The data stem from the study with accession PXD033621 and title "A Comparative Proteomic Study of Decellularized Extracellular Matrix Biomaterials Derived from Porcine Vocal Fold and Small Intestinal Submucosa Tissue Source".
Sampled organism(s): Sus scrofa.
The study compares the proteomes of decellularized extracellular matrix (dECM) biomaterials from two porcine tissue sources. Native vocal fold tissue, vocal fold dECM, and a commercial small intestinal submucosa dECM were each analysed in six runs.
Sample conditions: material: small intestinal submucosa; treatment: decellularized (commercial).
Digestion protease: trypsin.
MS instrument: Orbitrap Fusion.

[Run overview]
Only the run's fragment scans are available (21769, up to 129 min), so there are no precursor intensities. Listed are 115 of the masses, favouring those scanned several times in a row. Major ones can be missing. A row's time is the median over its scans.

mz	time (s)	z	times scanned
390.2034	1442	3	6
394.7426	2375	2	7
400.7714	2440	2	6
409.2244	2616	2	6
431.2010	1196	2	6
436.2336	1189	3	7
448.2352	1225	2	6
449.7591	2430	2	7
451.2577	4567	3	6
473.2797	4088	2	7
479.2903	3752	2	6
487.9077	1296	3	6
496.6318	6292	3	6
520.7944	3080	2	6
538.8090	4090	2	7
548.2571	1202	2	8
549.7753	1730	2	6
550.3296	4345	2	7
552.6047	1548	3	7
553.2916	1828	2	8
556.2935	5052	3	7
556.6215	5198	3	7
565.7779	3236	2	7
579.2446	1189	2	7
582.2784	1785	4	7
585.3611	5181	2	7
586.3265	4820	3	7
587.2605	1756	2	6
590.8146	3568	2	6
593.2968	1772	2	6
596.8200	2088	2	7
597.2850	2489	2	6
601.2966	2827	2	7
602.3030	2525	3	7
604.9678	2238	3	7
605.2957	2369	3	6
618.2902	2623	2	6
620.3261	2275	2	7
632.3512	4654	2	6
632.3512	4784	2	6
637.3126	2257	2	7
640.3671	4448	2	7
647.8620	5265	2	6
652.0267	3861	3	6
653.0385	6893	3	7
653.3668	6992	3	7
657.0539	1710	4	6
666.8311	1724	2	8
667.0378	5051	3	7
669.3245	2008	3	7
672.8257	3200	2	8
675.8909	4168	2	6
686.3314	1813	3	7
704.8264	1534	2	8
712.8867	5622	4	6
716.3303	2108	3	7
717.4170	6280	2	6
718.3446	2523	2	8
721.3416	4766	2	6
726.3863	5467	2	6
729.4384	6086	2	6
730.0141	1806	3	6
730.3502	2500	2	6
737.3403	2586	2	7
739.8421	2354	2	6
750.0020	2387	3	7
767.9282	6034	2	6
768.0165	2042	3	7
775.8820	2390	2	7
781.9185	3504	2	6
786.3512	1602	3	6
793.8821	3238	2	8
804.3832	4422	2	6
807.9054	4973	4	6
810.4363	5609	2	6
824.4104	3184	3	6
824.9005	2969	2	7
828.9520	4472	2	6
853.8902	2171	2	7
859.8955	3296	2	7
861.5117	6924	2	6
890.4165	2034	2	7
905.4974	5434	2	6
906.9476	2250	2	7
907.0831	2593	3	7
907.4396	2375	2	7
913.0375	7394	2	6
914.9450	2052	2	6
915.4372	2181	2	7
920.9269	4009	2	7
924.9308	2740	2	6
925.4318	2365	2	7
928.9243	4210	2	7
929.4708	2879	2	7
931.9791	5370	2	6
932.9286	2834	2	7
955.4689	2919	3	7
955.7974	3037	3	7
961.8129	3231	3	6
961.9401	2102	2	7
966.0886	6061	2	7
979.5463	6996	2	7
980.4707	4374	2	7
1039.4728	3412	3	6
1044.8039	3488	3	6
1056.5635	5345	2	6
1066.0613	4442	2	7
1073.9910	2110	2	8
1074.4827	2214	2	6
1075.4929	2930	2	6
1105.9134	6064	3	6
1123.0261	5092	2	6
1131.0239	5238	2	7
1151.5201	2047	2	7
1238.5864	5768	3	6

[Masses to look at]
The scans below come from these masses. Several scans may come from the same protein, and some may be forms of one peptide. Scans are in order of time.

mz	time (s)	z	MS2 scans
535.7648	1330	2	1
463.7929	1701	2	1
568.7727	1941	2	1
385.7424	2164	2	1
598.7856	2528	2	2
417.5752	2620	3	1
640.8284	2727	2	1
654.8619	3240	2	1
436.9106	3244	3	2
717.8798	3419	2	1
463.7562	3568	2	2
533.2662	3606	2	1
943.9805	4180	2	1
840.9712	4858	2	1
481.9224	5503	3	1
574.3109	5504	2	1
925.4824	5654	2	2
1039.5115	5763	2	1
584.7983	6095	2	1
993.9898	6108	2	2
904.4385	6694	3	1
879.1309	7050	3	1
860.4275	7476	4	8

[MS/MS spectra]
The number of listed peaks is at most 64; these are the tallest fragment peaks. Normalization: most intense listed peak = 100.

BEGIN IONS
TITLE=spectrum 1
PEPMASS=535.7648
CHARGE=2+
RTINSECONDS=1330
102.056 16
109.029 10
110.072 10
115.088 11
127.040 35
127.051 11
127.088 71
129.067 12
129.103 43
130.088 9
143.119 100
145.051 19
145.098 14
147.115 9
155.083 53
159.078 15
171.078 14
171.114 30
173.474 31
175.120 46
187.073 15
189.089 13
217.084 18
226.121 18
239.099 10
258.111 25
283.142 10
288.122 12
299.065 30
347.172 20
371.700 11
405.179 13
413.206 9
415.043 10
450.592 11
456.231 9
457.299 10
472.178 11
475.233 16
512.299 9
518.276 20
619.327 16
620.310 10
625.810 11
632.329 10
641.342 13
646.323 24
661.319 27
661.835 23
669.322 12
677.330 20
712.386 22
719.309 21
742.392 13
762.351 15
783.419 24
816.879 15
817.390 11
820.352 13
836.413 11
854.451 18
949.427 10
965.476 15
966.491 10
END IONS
Candidate sequences:
* SEAAAESHLR (99%)
From: Protein disulfide-isomerase A5 (PDIA5, F1SQ40)
What each peak is: 175.120 y1+ | 783.419 y7+ | 712.386 y6+ | 217.084 b2+ | 854.451 y8+ | 102.056 imm. E | 189.089 a2+ | 641.342 y5+ | 288.122 b3+ | 110.072 imm. H | 512.299 y4+

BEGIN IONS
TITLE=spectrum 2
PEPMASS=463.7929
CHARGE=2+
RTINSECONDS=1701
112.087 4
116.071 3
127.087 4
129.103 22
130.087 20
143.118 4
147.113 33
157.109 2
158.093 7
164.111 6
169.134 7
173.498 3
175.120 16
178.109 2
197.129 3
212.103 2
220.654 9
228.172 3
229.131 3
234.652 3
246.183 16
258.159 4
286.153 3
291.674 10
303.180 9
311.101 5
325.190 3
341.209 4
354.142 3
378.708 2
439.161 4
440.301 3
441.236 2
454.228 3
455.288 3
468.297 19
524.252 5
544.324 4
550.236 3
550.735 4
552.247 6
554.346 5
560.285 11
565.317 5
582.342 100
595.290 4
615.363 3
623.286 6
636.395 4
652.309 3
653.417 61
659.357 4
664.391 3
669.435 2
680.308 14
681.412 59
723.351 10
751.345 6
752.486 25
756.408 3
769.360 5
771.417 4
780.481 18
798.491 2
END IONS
Candidate sequences:
* RTPINVVK (99%)
From: Gelsolin (GSN, P20305)
What each peak is: 582.342 b5+ | 653.417 a6+ | 681.412 b6+ | 147.113 y1+ | 752.486 a7+ | 129.103 y1-H2O+ | 130.087 y1-NH3+ | 468.297 b4+ | 780.481 b7+ | 246.183 y2+ | 291.674 b5++ | 565.317 b5-NH3+ | 554.346 a5+ | 341.209 b6++ | 112.087 imm. R-NH3 | 258.159 b2+ | 440.301 a4+ | 664.391 b6-NH3+ | 228.172 y2-H2O+ | 325.190 int(PIN) | 234.652 b4++ | 455.288 parent-NH3++ | 669.435 y6+

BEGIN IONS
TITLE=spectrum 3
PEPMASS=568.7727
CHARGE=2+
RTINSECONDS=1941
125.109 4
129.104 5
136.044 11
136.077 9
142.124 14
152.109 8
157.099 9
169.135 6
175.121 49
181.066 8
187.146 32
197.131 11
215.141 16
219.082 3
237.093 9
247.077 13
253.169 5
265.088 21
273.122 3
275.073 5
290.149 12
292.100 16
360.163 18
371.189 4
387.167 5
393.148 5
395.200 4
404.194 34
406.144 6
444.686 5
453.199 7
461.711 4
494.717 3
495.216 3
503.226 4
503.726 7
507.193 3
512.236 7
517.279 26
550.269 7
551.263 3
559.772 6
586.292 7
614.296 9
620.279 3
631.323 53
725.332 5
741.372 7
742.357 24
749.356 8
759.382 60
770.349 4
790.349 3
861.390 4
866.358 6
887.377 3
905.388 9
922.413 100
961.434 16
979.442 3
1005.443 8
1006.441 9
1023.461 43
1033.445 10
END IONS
Candidate sequences:
* LTM(diox)QNLNDR (60%)
* ITM(diox)QNLNDR (30%)
Leucine and isoleucine cannot be told apart here.
From: Keratin, type I cytoskeletal 19 (A0A480NN13) (or a close relative)
What each peak is under the best match: 922.413 y7+ | 759.382 y6+ | 631.323 y5+ | 175.121 y1+ | 1023.461 y8+ | 404.194 y3+ | 187.146 a2+ | 517.279 y4+ | 742.357 y6-NH3+ | 265.088 int(TM(diox)) | 360.163 b3-H2O+ | 292.100 int(M(diox)Q) | 215.141 b2+ | 247.077 int(TM(diox)-H2O) | 290.149 y2+ | 197.131 b2-H2O+ | 905.388 y7-NH3+ | 1006.441 y8-NH3+ | 614.296 y5-NH3+ | 237.093 int(TM(diox)-CO) | 1005.443 y8-H2O+ | 741.372 y6-H2O+ | 512.236 y8++ | 453.199 y7-NH3++ | 503.726 y8-NH3++ | 406.144 int(M(diox)QN) | 559.772 parent-H2O++ | 393.148 int(TM(diox)Q) | 387.167 y3-NH3+ | 371.189 y6-H2O++ | 503.226 y8-H2O++ | 461.711 y7++ | 620.279 b5+ | 507.193 int(TM(diox)QN) | 273.122 y2-NH3+

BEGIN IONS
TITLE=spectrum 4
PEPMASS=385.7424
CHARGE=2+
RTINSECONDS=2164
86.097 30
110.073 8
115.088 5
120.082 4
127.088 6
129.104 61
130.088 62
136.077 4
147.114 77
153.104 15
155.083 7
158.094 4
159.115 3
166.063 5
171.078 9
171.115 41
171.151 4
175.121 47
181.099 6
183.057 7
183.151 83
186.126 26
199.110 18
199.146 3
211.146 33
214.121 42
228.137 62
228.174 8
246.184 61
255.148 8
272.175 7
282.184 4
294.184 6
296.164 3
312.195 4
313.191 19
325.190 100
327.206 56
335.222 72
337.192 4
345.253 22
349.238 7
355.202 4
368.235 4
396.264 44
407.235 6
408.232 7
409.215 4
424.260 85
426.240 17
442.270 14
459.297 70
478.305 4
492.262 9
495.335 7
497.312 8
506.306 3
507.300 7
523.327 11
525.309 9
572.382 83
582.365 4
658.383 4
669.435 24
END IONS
Compared with scan 2, the neutral mass is about 156.10 Da lighter. Recurring here: that scan's y1+, y2+ and y6+. Shifted by that mass: that scan's b4+ to 312.195 (b3+ here), b5+ to 426.240 (b4+ here), b6+ to 525.309 (b5+ here).
Candidate sequences:
* TPINVVK (99%)
From: Gelsolin (GSN, P20305)
What each peak is: 325.190 int(PIN) | 424.260 int(PINV) | 572.382 y5+ | 183.151 int(PI-CO) | 147.114 y1+ | 335.222 y6++ | 459.297 y4+ | 228.137 int(IN) | 130.088 y1-NH3+ | 129.104 y1-H2O+ | 246.184 y2+ | 327.206 int(INV) | 214.121 int(NV) | 171.115 a2+ | 211.146 int(PI) | 86.097 imm. L/I | 186.126 int(NV-CO) | 669.435 y6+ | 345.253 y3+ | 313.191 int(NVV) | 199.110 b2+ | 426.240 b4+ | 442.270 y4-NH3+ | 523.327 int(PINVV) | 525.309 b5+ | 228.174 y2-H2O+ | 497.312 a5+ | 408.232 b4-H2O+ | 507.300 b5-H2O+ | 294.184 b3-H2O+ | 181.099 b2-H2O+ | 312.195 b3+ | 171.151 int(VV-CO) | 409.215 b4-NH3+ | 199.146 int(VV)

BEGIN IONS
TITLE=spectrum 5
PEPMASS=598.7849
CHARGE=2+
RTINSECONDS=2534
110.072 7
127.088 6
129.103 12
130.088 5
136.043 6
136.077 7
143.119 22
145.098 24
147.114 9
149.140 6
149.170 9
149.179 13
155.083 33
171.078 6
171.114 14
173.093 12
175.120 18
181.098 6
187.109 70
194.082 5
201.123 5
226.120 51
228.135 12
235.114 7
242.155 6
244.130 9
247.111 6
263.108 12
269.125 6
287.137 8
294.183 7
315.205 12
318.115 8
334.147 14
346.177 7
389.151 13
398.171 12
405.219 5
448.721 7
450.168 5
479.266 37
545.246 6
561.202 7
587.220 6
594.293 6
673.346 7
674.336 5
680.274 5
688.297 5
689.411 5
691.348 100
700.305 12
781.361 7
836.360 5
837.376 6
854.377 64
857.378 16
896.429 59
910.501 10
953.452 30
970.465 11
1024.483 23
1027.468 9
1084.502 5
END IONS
Candidate sequences:
* ATAVM(diox)PDGQFK (90%)
From: Peroxiredoxin-1 (PRDX1, A0A8D0JVJ6)
What each peak is: 691.348 y6+ | 854.377 y7+ | 226.120 b3-H2O+ | 479.266 y4+ | 155.083 b2-H2O+ | 953.452 y8+ | 145.098 a2+ | 1024.483 y9+ | 143.119 int(AV-CO) | 334.147 int(AVM(diox)) | 171.114 int(AV) | 398.171 int(PDGQ) | 173.093 b2+ | 263.108 int(VM(diox)) | 129.103 y1-H2O+ | 700.305 b7-H2O+ | 244.130 b3+ | 147.114 y1+ | 346.177 y6++ | 235.114 int(VM(diox)-CO) | 294.183 y2+ | 594.293 y5+ | 405.219 y3-NH3+ | 130.088 y1-NH3+ | 836.360 y7-H2O+

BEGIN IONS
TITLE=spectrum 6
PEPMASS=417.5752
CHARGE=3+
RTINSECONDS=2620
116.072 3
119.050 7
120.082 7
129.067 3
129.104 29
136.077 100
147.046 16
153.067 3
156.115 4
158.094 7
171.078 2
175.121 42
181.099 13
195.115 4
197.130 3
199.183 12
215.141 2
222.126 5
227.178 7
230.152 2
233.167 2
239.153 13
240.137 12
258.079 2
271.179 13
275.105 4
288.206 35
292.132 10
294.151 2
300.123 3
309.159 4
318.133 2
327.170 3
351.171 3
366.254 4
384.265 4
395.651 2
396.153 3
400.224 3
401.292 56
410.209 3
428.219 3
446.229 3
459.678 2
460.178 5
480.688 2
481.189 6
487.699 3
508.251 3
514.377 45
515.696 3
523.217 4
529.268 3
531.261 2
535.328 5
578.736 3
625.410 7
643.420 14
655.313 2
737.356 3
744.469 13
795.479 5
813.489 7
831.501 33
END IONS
Candidate sequences:
* YQKSTELLIR (99%)
From: Histone H3.3 (H3-3A, Q71LE2)
What each peak is: 136.077 imm. Y | 401.292 y3+ | 514.377 y4+ | 175.121 y1+ | 288.206 y2+ | 831.501 y7+ | 643.420 y5+ | 271.179 y2-NH3+ | 744.469 y6+ | 199.183 int(LL-CO) | 292.132 b2+ | 813.489 y7-H2O+ | 625.410 y5-H2O+ | 158.094 y1-NH3+ | 227.178 int(LL) | 535.328 y9-H2O++ | 384.265 y3-NH3+ | 275.105 b2-NH3+ | 300.123 int(STE-H2O) | 446.229 int(KSTE) | 737.356 b6+ | 318.133 int(STE)

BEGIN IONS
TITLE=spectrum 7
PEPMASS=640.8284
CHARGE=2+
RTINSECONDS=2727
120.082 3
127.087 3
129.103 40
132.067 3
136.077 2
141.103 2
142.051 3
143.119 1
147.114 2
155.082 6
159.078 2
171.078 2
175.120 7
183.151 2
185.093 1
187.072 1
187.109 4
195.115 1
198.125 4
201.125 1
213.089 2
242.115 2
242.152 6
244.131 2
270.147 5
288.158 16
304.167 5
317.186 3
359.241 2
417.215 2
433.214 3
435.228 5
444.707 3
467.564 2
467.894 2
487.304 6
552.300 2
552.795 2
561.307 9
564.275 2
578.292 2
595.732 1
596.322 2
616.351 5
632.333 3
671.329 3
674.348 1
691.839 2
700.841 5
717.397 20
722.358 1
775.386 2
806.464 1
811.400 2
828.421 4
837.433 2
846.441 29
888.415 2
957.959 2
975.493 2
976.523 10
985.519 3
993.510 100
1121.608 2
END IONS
Candidate sequences: unassigned

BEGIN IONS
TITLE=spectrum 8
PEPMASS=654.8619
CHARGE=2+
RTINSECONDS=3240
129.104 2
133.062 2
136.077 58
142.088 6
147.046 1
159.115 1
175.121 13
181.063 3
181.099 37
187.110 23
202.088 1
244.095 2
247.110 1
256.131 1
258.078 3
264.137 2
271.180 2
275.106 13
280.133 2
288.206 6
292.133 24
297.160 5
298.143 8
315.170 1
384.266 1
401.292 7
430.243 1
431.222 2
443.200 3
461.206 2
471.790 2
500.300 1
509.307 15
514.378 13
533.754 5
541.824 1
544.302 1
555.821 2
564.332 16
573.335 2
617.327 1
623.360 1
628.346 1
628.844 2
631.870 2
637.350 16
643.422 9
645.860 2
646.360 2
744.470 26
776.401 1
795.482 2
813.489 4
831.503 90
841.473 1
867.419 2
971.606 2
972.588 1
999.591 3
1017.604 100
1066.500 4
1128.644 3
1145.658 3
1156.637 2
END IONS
Against scan 6, the neutral mass is about 58.01 Da heavier. Recurring here: scan 6's b2+, y1+, y2+, y3+, y4+, y5+, y6+ and y7+.
Candidate sequences:
* YQK(cm)STELLIR (75%)
* something else (25%)
From: Histone H3.3 (H3-3A, Q71LE2), if the peptide is right
What each peak is: 1017.604 y8+ | 831.503 y7+ | 136.077 imm. Y | 744.470 y6+ | 292.133 b2+ | 564.332 y9-H2O++ | 509.307 y8++ | 275.106 b2-NH3+ | 514.378 y4+ | 175.121 y1+ | 643.422 y5+ | 401.292 y3+ | 288.206 y2+ | 813.489 y7-H2O+ | 999.591 y8-H2O+ | 1128.644 y9-NH3+ | 1145.658 y9+ | 646.360 parent-NH3++ | 431.222 int(STEL) | 271.180 y2-NH3+ | 264.137 a2+ | 645.860 parent-H2O++ | 461.206 b3-NH3+ | 573.335 y9++ | 500.300 y8-H2O++ | 315.170 int(QK(cm)) | 384.266 y3-NH3+

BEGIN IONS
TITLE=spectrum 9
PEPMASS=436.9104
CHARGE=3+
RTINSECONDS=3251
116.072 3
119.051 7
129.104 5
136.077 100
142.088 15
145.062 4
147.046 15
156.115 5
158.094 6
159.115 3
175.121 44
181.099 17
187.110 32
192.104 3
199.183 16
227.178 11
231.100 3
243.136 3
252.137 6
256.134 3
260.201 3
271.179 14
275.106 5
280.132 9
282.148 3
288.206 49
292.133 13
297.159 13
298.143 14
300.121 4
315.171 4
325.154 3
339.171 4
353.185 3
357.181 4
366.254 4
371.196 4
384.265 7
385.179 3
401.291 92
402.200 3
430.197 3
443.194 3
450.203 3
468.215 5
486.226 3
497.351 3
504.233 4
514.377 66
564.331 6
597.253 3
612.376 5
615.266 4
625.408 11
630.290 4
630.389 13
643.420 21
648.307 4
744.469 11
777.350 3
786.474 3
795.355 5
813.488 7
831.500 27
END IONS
Relative to scan 6, the neutral mass is about 58.01 Da heavier. The peaks in common include scan 6's b2+, y1+, y2+, y3+, y4+, y5+, y6+ and y7+. Moved by the same mass: scan 6's b6+ to 795.355.
Candidate sequences:
* YQK(cm)STELLIR (75%)
* something else (25%)
From: Histone H3.3 (H3-3A, Q71LE2), if the peptide is right
What each peak is: 136.077 imm. Y | 401.291 y3+ | 514.377 y4+ | 288.206 y2+ | 175.121 y1+ | 831.500 y7+ | 643.420 y5+ | 199.183 int(LL-CO) | 271.179 y2-NH3+ | 292.133 b2+ | 625.408 y5-H2O+ | 744.469 y6+ | 227.178 int(LL) | 813.488 y7-H2O+ | 384.265 y3-NH3+ | 564.331 y9-H2O++ | 158.094 y1-NH3+ | 795.355 b6+ | 275.106 b2-NH3+ | 648.307 b5-H2O+ | 504.233 int(K(cm)STE) | 315.171 int(QK(cm)) | 243.136 int(EL) | 777.350 b6-H2O+ | 402.200 int(QK(cm)S) | 231.100 int(TE) | 497.351 y4-NH3+

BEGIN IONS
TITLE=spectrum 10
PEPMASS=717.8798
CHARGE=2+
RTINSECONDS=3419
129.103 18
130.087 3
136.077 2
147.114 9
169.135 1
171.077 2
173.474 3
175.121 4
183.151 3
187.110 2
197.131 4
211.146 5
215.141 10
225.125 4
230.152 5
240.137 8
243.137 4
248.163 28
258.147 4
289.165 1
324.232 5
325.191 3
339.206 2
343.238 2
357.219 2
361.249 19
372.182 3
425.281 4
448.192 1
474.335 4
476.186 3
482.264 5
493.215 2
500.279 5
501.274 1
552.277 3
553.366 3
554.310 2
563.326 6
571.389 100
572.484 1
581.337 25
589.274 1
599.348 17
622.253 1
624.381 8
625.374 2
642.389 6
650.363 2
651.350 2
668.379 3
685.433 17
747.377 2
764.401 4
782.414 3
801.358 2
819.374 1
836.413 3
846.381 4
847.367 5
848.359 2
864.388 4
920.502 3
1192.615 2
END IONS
Candidate sequences:
* ELEKVC(triox)NPIITK (90%)
From: Heat shock cognate 71 kDa protein isoform X1 (A0A480ECX1)
What each peak is: 571.389 y5+ | 248.163 y2+ | 581.337 b5-H2O+ | 361.249 y3+ | 129.103 y1-H2O+ | 685.433 y6+ | 599.348 b5+ | 215.141 a2+ | 147.114 y1+ | 240.137 int(EK-H2O) | 230.152 y2-H2O+ | 500.279 b4+ | 211.146 int(PI) | 324.232 int(PII) | 847.367 b7-NH3+ | 482.264 b4-H2O+ | 474.335 y4+ | 864.388 b7+ | 846.381 b7-H2O+ | 225.125 b2-H2O+ | 258.147 int(EK) | 425.281 int(PIIT) | 243.137 b2+ | 372.182 b3+ | 183.151 int(PI-CO) | 130.087 y1-NH3+ | 325.191 int(NPI) | 476.186 int(C(triox)NPI) | 493.215 int(KVC(triox)N) | 357.219 int(EKV) | 343.238 y3-H2O+ | 339.206 int(EKV-H2O)

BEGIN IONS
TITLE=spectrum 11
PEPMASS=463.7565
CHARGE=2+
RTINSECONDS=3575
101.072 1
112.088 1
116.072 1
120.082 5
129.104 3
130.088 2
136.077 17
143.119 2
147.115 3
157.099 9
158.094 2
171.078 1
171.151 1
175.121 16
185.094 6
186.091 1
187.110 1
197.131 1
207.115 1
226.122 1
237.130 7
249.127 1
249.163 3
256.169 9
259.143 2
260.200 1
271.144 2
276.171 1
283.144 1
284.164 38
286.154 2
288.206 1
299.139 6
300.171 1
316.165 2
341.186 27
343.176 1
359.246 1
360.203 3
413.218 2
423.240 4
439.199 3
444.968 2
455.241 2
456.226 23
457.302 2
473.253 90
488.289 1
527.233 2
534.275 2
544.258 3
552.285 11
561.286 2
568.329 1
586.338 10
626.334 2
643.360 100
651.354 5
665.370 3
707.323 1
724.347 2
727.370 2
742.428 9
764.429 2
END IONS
Candidate sequences: no confident match

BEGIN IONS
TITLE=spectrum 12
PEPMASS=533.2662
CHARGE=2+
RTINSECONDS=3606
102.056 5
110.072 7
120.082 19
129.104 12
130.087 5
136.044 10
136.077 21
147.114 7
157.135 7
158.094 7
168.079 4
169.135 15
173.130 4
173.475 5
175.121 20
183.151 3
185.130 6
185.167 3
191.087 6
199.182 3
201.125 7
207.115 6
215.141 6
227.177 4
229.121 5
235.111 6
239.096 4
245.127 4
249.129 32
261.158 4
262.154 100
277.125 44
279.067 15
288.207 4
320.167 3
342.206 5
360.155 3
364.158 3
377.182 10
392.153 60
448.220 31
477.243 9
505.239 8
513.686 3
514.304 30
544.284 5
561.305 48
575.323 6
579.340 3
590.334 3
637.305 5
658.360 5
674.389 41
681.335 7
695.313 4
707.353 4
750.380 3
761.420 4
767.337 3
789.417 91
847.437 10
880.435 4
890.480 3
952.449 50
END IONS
Candidate sequences:
* LM(diox)DLLADSR (90%)
From: General vesicular transport factor p115 (A0A480JSR1)
What each peak is: 262.154 y2+ | 789.417 y7+ | 392.153 b3+ | 952.449 y8+ | 561.305 y5+ | 277.125 b2+ | 674.389 y6+ | 249.129 a2+ | 448.220 y4+ | 175.121 y1+ | 279.067 int(M(diox)D) | 377.182 y3+ | 477.243 a4+ | 505.239 b4+ | 157.135 int(LA-CO) | 201.125 int(DL-CO) | 158.094 y1-NH3+ | 185.130 int(LA) | 229.121 int(DL) | 342.206 int(DLL) | 227.177 int(LL) | 245.127 y2-NH3+ | 199.182 int(LL-CO) | 360.155 y3-NH3+ | 364.158 a3+

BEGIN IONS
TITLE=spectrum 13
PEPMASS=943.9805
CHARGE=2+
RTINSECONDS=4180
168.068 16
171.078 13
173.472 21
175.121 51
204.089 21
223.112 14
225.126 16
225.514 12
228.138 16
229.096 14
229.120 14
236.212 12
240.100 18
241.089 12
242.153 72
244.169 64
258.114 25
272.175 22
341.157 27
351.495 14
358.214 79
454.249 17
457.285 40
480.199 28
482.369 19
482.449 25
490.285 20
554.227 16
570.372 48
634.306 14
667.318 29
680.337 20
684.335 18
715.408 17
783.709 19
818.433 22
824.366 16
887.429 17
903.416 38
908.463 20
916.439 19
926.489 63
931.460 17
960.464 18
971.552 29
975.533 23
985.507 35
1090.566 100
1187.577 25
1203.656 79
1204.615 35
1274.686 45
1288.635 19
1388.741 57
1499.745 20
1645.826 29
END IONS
Candidate sequences:
* LQEQNAIDM(diox)EIIVNPK (85%)
* something else (15%)
From: UTP--glucose-1-phosphate uridylyltransferase (UGP2, P79303)
What each peak is: 1090.566 y9+ | 1203.656 y10+ | 358.214 y3+ | 242.153 b2+ | 244.169 y2+ | 1388.741 y12+ | 570.372 y5+ | 1274.686 y11+ | 457.285 y4+ | 667.318 b6-NH3+ | 1645.826 y14+ | 975.533 y8+ | 1499.745 y13-NH3+ | 684.335 b6+ | 225.126 b2-NH3+

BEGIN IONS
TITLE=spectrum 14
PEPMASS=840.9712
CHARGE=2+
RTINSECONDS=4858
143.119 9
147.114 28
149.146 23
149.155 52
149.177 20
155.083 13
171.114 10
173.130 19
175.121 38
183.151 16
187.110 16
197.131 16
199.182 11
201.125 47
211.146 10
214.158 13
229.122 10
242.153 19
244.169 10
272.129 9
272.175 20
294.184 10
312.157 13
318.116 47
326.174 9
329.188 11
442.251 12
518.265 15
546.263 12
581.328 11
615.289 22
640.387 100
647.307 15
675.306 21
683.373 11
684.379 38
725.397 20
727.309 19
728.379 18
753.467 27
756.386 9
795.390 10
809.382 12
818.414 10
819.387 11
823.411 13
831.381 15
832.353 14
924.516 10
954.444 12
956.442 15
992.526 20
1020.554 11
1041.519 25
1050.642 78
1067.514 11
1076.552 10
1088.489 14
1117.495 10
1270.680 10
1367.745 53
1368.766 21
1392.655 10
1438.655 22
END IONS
Candidate sequences:
* TVIPGM(diox)PTVIPPGLTR (90%)
From: Alpha-1,4 glucan phosphorylase (A0A8D2C2H4)
What each peak is: 640.387 y6+ | 1050.642 y10+ | 1367.745 y13+ | 318.116 int(PGM(diox)) | 201.125 b2+ | 684.379 y13++ | 175.121 y1+ | 753.467 y7+ | 615.289 int(PGM(diox)PTV) | 173.130 a2+ | 728.379 b7+ | 1270.680 y12+

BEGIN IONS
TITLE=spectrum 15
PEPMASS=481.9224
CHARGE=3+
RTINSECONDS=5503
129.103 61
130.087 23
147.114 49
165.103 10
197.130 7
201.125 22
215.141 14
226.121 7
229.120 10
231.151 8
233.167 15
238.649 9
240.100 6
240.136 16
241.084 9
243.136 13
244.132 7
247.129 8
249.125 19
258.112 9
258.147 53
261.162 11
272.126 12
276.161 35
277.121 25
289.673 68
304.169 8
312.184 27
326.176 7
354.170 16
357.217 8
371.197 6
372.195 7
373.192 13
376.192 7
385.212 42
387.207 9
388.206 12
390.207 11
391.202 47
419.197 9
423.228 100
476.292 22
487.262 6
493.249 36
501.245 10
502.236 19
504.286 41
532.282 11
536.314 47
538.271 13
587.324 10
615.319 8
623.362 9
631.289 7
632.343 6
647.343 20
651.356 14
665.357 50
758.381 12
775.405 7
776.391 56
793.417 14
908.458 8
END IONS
Candidate sequences:
* FKDIFQEIFEK (99%)
From: Isocitrate dehydrogenase [NADP], mitochondrial (IDH2, P33198)
What each peak is: 423.228 y3+ | 129.103 y1-H2O+ | 776.391 y6-NH3+ | 258.147 y2-H2O+ | 665.357 y5+ | 147.114 y1+ | 536.314 y4+ | 391.202 b3+ | 504.286 b4+ | 276.161 y2+ | 277.121 int(FE) | 130.087 y1-NH3+ | 201.125 int(DI-CO) | 476.292 a4+ | 647.343 y5-H2O+ | 249.125 int(FE-CO) | 233.167 int(IF-CO) | 793.417 y6+ | 215.141 int(EI-CO) | 651.356 b5+ | 243.136 int(EI) | 373.192 b3-H2O+ | 388.206 y6-H2O++ | 390.207 b6++ | 261.162 int(IF) | 229.120 int(DI) | 623.362 a5+ | 258.112 int(QE) | 908.458 b7+ | 357.217 int(KDI) | 244.132 b4-NH3++ | 376.192 int(DIF) | 775.405 y6-H2O+ | 487.262 b4-NH3+ | 371.197 int(QEI) | 240.100 int(QE-H2O)

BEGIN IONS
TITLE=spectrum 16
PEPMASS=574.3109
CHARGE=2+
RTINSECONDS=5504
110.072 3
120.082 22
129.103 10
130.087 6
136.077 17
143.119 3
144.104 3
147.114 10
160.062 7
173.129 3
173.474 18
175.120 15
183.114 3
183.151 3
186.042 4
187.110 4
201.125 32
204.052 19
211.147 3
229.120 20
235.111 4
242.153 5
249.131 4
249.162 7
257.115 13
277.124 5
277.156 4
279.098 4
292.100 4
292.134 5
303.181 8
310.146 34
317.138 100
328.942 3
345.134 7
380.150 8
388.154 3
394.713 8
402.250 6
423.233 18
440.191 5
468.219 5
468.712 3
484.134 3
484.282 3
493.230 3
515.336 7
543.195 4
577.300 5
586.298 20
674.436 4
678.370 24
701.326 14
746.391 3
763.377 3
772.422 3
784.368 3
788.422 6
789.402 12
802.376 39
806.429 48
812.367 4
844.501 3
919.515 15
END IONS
Candidate sequences:
* DLIQM(diox)LVQR (90%)
From: DNA topoisomerase 2 (TOP2B, A0A4X1UIY2)
What each peak is: 806.429 y6+ | 201.125 a2+ | 678.370 y5+ | 229.120 b2+ | 175.120 y1+ | 919.515 y7+ | 789.402 y6-NH3+ | 303.181 y2+ | 515.336 y4+ | 402.250 y3+ | 746.391 b6+

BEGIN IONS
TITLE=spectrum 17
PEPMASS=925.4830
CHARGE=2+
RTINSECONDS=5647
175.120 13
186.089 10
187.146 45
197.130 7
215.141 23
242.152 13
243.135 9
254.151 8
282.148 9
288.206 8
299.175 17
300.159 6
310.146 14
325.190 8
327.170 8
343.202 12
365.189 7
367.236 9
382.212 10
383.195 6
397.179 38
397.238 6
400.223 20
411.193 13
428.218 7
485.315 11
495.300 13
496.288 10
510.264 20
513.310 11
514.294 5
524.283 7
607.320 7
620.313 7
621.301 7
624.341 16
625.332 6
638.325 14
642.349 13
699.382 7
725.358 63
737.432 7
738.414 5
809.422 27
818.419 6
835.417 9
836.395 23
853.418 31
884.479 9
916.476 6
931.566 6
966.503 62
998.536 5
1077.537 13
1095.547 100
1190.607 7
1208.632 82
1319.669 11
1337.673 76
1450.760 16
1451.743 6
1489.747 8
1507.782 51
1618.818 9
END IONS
Candidate sequences:
* TLQGLEIELQSQLSM(diox)K (60%)
* TIQGLEIELQSQLSM(diox)K (30%)
Leucine and isoleucine cannot be told apart here.
From: Keratin, type I cytoskeletal 19 (A0A480NN13) (or a close relative)
What each peak is under the best match: 1095.547 y9+ | 1208.632 y10+ | 1337.673 y11+ | 725.358 y6+ | 966.503 y8+ | 1507.782 y13+ | 187.146 a2+ | 397.179 y3+ | 853.418 y7+ | 809.422 y14-H2O++ | 215.141 b2+ | 836.395 y7-NH3+ | 510.264 y4+ | 400.223 b4+ | 299.175 int(LQG) | 624.341 b6-H2O+ | 1450.760 y12+ | 310.146 y2+ | 638.325 y5+ | 242.152 int(LQ) | 642.349 b6+ | 1077.537 y9-H2O+ | 495.300 b5-H2O+ | 343.202 b3+ | 1319.669 y11-H2O+ | 513.310 b5+ | 485.315 a5+ | 186.089 int(QG) | 382.212 b4-H2O+ | 243.135 int(LE) | 884.479 b8+ | 1618.818 y14-NH3+ | 282.148 int(GLE-H2O) | 325.190 b3-H2O+ | 197.130 b2-H2O+ | 428.218 int(QGLE) | 620.313 y5-H2O+ | 621.301 y5-NH3+ | 737.432 b7-H2O+ | 818.419 y14++ | 300.159 int(GLE) | 625.332 b6-NH3+ | 383.195 b4-NH3+ | 738.414 b7-NH3+

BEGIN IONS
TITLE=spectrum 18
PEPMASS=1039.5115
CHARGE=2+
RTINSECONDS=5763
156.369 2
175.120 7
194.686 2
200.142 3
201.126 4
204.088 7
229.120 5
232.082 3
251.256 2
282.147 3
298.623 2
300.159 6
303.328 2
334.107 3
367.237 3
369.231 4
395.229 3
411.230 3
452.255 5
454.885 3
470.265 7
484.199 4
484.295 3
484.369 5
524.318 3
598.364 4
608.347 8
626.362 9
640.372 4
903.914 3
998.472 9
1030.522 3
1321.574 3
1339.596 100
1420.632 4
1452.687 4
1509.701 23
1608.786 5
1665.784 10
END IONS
Candidate sequences:
* EVALGVGIPEDSIFTM(ox)P(ox)DR (65%)
* something else (35%)
From: Protein AMBP (AMBP, P04366), if the peptide is right
What each peak is: 1339.596 y11+ | 1509.701 y13+ | 1665.784 y15+ | 998.472 y8+ | 626.362 b7+ | 608.347 b7-H2O+ | 175.120 y1+ | 470.265 b5+ | 300.159 b3+ | 452.255 b5-H2O+ | 1608.786 y14+ | 229.120 b2+ | 1452.687 y12+ | 201.126 a2+ | 598.364 a7+ | 1030.522 parent-H2O++ | 1321.574 y11-H2O+ | 395.229 b4-H2O+ | 367.237 int(VGIP) | 282.147 b3-H2O+

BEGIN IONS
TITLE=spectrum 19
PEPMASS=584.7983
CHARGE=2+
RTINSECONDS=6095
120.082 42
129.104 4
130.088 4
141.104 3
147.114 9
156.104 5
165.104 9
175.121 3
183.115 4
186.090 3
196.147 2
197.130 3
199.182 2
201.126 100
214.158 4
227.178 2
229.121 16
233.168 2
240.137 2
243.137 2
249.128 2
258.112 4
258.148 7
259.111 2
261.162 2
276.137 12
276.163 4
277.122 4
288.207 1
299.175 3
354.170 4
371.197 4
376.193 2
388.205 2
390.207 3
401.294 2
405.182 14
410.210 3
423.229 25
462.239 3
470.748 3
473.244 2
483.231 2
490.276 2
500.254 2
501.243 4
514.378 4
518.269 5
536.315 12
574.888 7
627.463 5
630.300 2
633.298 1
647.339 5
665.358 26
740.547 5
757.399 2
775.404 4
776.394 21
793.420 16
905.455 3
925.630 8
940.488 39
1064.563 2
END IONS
Against scan 15, the neutral mass is about 275.16 Da lighter. The peaks in common include scan 15's y1+, y3+, y4+, y5+ and y6+. Moved by the same mass: scan 15's b4+ to 229.121 (b2+ here), b5+ to 376.193 (b3+ here), b7+ to 633.298 (b5+ here).
Candidate sequences:
* DIFQEIFEK (99%)
From: Isocitrate dehydrogenase [NADP], mitochondrial (IDH2, P33198)
What each peak is: 201.126 a2+ | 120.082 imm. F | 940.488 y7+ | 665.358 y5+ | 423.229 y3+ | 776.394 y6-NH3+ | 793.420 y6+ | 229.121 b2+ | 405.182 int(FQE) | 276.137 int(FQ) | 536.315 y4+ | 147.114 y1+ | 258.148 y2-H2O+ | 518.269 int(IFQE) | 258.112 int(QE) | 129.104 y1-H2O+ | 371.197 int(QEI) | 775.404 y6-H2O+ | 277.122 int(FE) | 130.088 y1-NH3+ | 470.748 y7++ | 390.207 int(EIF) | 462.239 y7-NH3++ | 376.193 b3+ | 259.111 int(FE-H2O) | 388.205 y6-H2O++ | 261.162 int(IF) | 243.137 int(EI) | 233.168 int(IF-CO) | 249.128 int(FE-CO) | 633.298 b5+

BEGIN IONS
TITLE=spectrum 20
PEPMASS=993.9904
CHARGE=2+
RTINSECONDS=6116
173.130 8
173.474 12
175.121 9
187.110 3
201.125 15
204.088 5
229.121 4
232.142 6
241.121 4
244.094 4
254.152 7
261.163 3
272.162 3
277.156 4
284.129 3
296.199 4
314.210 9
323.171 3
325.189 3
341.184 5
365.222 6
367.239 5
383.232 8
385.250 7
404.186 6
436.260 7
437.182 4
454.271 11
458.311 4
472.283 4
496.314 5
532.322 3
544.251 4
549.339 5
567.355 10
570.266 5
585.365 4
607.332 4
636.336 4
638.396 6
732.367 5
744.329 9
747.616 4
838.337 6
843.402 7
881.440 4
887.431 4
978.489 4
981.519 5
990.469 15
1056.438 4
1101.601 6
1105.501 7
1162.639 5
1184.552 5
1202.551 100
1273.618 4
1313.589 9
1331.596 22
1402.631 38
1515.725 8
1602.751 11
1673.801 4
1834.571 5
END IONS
Candidate sequences:
* SLLASLAEPDFVM(diox)TDFAK (90%)
From: Ubiquitin-like modifier-activating enzyme 1 (UBA1, A0A5K1U589)
What each peak is: 1202.551 y10+ | 1402.631 y12+ | 1331.596 y11+ | 990.469 y8+ | 201.125 b2+ | 1602.751 y14+ | 454.271 b5-H2O+ | 567.355 b6-H2O+ | 1313.589 y11-H2O+ | 744.329 y6+ | 314.210 b3+ | 173.130 a2+ | 1515.725 y13+ | 254.152 int(LAS-H2O) | 843.402 y7+ | 385.250 b4+ | 1105.501 y9+ | 638.396 b7-H2O+ | 365.222 y3+ | 367.239 b4-H2O+ | 1184.552 y10-H2O+ | 472.283 b5+ | 585.365 b6+ | 1673.801 y15+ | 296.199 b3-H2O+ | 544.251 y9-H2O++ | 272.162 int(LAS)

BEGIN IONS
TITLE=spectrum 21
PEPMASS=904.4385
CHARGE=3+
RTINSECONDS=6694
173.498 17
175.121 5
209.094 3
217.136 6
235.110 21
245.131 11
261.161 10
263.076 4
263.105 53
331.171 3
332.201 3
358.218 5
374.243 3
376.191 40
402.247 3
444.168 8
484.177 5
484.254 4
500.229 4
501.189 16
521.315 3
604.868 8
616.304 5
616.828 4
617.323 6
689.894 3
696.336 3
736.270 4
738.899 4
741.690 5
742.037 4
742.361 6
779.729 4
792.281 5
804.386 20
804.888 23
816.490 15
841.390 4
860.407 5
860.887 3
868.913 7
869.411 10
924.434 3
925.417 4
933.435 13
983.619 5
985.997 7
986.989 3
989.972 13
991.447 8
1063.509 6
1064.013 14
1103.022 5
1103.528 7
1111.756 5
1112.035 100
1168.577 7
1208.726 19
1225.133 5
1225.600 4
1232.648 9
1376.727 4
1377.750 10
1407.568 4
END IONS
Candidate sequences:
* DFLLPFLEEPM(diox)DTEADLQFRPR (85%)
* something else (15%)
From: 26S proteasome non-ATPase regulatory subunit 3 (PSMD3, A0A4X1UF06)
What each peak is: 1112.035 y18++ | 263.105 b2+ | 376.191 b3+ | 804.888 y13++ isotope | 235.110 a2+ | 804.386 y13++ | 816.490 y6+ | 1064.013 y17++ isotope | 989.972 y16++ | 933.435 y15++ | 245.131 int(PF) | 869.411 y14++ isotope | 261.161 int(FL) | 1232.648 y10+ | 1103.528 y18-NH3++ | 868.913 y14++ | 1168.577 y19++ | 1063.509 y17++ | 217.136 int(PF-CO) | 175.121 y1+ | 1225.133 y20++ | 1103.022 y18-H2O++ | 616.304 int(PFLEE) | 358.218 int(LPF) | 616.828 y10++ | 924.434 y15-H2O++

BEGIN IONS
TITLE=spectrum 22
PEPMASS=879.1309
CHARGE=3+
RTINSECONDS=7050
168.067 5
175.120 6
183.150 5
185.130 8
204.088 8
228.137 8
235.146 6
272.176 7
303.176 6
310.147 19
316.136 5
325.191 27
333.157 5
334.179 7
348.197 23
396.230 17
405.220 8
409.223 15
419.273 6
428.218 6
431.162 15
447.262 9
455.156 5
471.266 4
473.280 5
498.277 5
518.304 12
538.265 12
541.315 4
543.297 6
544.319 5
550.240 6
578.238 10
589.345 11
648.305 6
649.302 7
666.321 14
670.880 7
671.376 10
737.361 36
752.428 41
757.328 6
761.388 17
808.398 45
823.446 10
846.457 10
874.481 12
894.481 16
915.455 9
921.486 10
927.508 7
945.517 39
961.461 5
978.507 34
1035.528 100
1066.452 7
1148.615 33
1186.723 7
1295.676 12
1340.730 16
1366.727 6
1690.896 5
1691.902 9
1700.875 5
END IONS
Candidate sequences:
* LAYVAAGDLAPINAFIGGLAAQEVM(diox)K (90%)
From: Ubiquitin-like modifier-activating enzyme 1 (UBA1, A0A5K1U589)
What each peak is: 1035.528 y10+ | 808.398 y7+ | 945.517 b10+ | 737.361 y6+ | 978.507 y9+ | 1148.615 y11+ | 325.191 int(PIN) | 348.197 b3+ | 310.147 y2+ | 396.230 int(APIN) | 761.388 b8+ | 1340.730 b14+ | 409.223 y3+ | 666.321 y5+ | 1295.676 y12+ | 874.481 b9+ | 518.304 b5+ | 538.265 y4+ | 589.345 b6+ | 921.486 y8+ | 1691.902 y16+ isotope | 447.262 b4+ | 405.220 int(AYVA) | 185.130 b2+ | 228.137 int(IN) | 334.179 int(AYV) | 927.508 b10-H2O+ | 649.302 y5-NH3+ | 543.297 int(PINAF) | 419.273 a4+ | 428.218 int(AQEV) | 1366.727 y13+ | 648.305 y5-H2O+ | 1690.896 y16+ | 333.157 int(NAF)

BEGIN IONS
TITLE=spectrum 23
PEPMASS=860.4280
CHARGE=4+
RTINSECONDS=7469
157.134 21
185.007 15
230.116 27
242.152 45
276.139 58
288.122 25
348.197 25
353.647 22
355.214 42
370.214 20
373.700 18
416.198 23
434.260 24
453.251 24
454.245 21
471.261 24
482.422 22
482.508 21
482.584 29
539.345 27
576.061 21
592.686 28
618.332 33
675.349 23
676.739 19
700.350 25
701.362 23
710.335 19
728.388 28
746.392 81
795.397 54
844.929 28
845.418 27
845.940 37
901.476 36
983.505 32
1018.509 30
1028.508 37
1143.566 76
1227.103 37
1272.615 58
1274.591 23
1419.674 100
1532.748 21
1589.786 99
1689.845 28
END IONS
Candidate sequences:
* FQSAAIGALQEASEAYLVGLFEDTNLC(cm)AIHAK (90%)
From: Histone H3.3 (H3-3A, Q71LE2)
What each peak is: 1419.674 y12+ | 1589.786 y14+ | 746.392 b8+ | 1143.566 y10+ | 276.139 b2+ | 1272.615 y11+ | 795.397 y14++ | 242.152 int(LQ) | 355.214 y3+ | 1028.508 y9+ | 901.476 y16++ | 618.332 b6+ | 1018.509 y18++ | 728.388 b8-H2O+ | 844.929 y15++ | 230.116 int(SAA) | 539.345 y5+ | 348.197 int(AYL) | 700.350 y6+ | 288.122 int(EAS) | 416.198 b4-H2O+ | 675.349 b7+ | 1532.748 y13+ | 370.214 int(GALQ) | 710.335 y12++

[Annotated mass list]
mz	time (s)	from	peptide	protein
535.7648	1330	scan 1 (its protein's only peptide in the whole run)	SEAAAESHLR	PDIA5 (rests on one peptide)
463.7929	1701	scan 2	RTPINVVK	GSN
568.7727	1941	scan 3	LTM(diox)QNLNDR (I or L uncertain)	Keratin, type I cytoskeletal 19 (A0A480NN13) (or a close relative)
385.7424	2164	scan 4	TPINVVK	GSN
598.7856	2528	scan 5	ATAVM(diox)PDGQFK	PRDX1
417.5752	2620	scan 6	YQKSTELLIR	H3-3A
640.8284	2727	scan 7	no label	-
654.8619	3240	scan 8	YQK(cm)STELLIR (uncertain)	H3-3A, if the peptide is right
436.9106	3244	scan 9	YQK(cm)STELLIR (uncertain)	H3-3A, if the peptide is right
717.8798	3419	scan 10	ELEKVC(triox)NPIITK	Heat shock cognate 71 kDa protein isoform X1 (A0A480ECX1)
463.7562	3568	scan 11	no label	-
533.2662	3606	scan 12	LM(diox)DLLADSR	General vesicular transport factor p115 (A0A480JSR1)
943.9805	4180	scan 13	LQEQNAIDM(diox)EIIVNPK	UGP2
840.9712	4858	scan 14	TVIPGM(diox)PTVIPPGLTR	Alpha-1,4 glucan phosphorylase (A0A8D2C2H4)
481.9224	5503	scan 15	FKDIFQEIFEK	IDH2
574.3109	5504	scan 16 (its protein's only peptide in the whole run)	DLIQM(diox)LVQR	TOP2B (rests on one peptide)
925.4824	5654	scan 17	TLQGLEIELQSQLSM(diox)K (I or L uncertain)	Keratin, type I cytoskeletal 19 (A0A480NN13) (or a close relative)
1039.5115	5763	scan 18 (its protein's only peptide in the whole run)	EVALGVGIPEDSIFTM(ox)P(ox)DR (uncertain)	AMBP, if the peptide is right (rests on one peptide)
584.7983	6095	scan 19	DIFQEIFEK	IDH2
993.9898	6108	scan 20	SLLASLAEPDFVM(diox)TDFAK	UBA1
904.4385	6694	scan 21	DFLLPFLEEPM(diox)DTEADLQFRPR	PSMD3
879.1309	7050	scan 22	LAYVAAGDLAPINAFIGGLAAQEVM(diox)K	UBA1
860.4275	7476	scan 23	FQSAAIGALQEASEAYLVGLFEDTNLC(cm)AIHAK	H3-3A

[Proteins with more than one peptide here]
- Scans 2 and 4: 2 peptides of Gelsolin (GSN, P20305). These scans cover residues 731-738 of its 772 residues.
- Scans 3 and 17: 2 peptides of Keratin, type I cytoskeletal 19 (A0A480NN13). These scans cover residues 90-98 and 310-325 of its 408 residues.
- Scans 6 and 23: 2 peptides of Histone H3.3 (H3-3A, Q71LE2). These scans cover residues 55-64 and 85-116 of its 136 residues. Scans 8 and 9 may belong here too.
- Scans 15 and 19: 2 peptides of Isocitrate dehydrogenase [NADP], mitochondrial (IDH2, P33198). These scans cover residues 231-241 of its 421 residues.
- Scans 20 and 22: 2 peptides of Ubiquitin-like modifier-activating enzyme 1 (UBA1, A0A5K1U589). These scans cover residues 328-345 and 409-434 of its 1081 residues.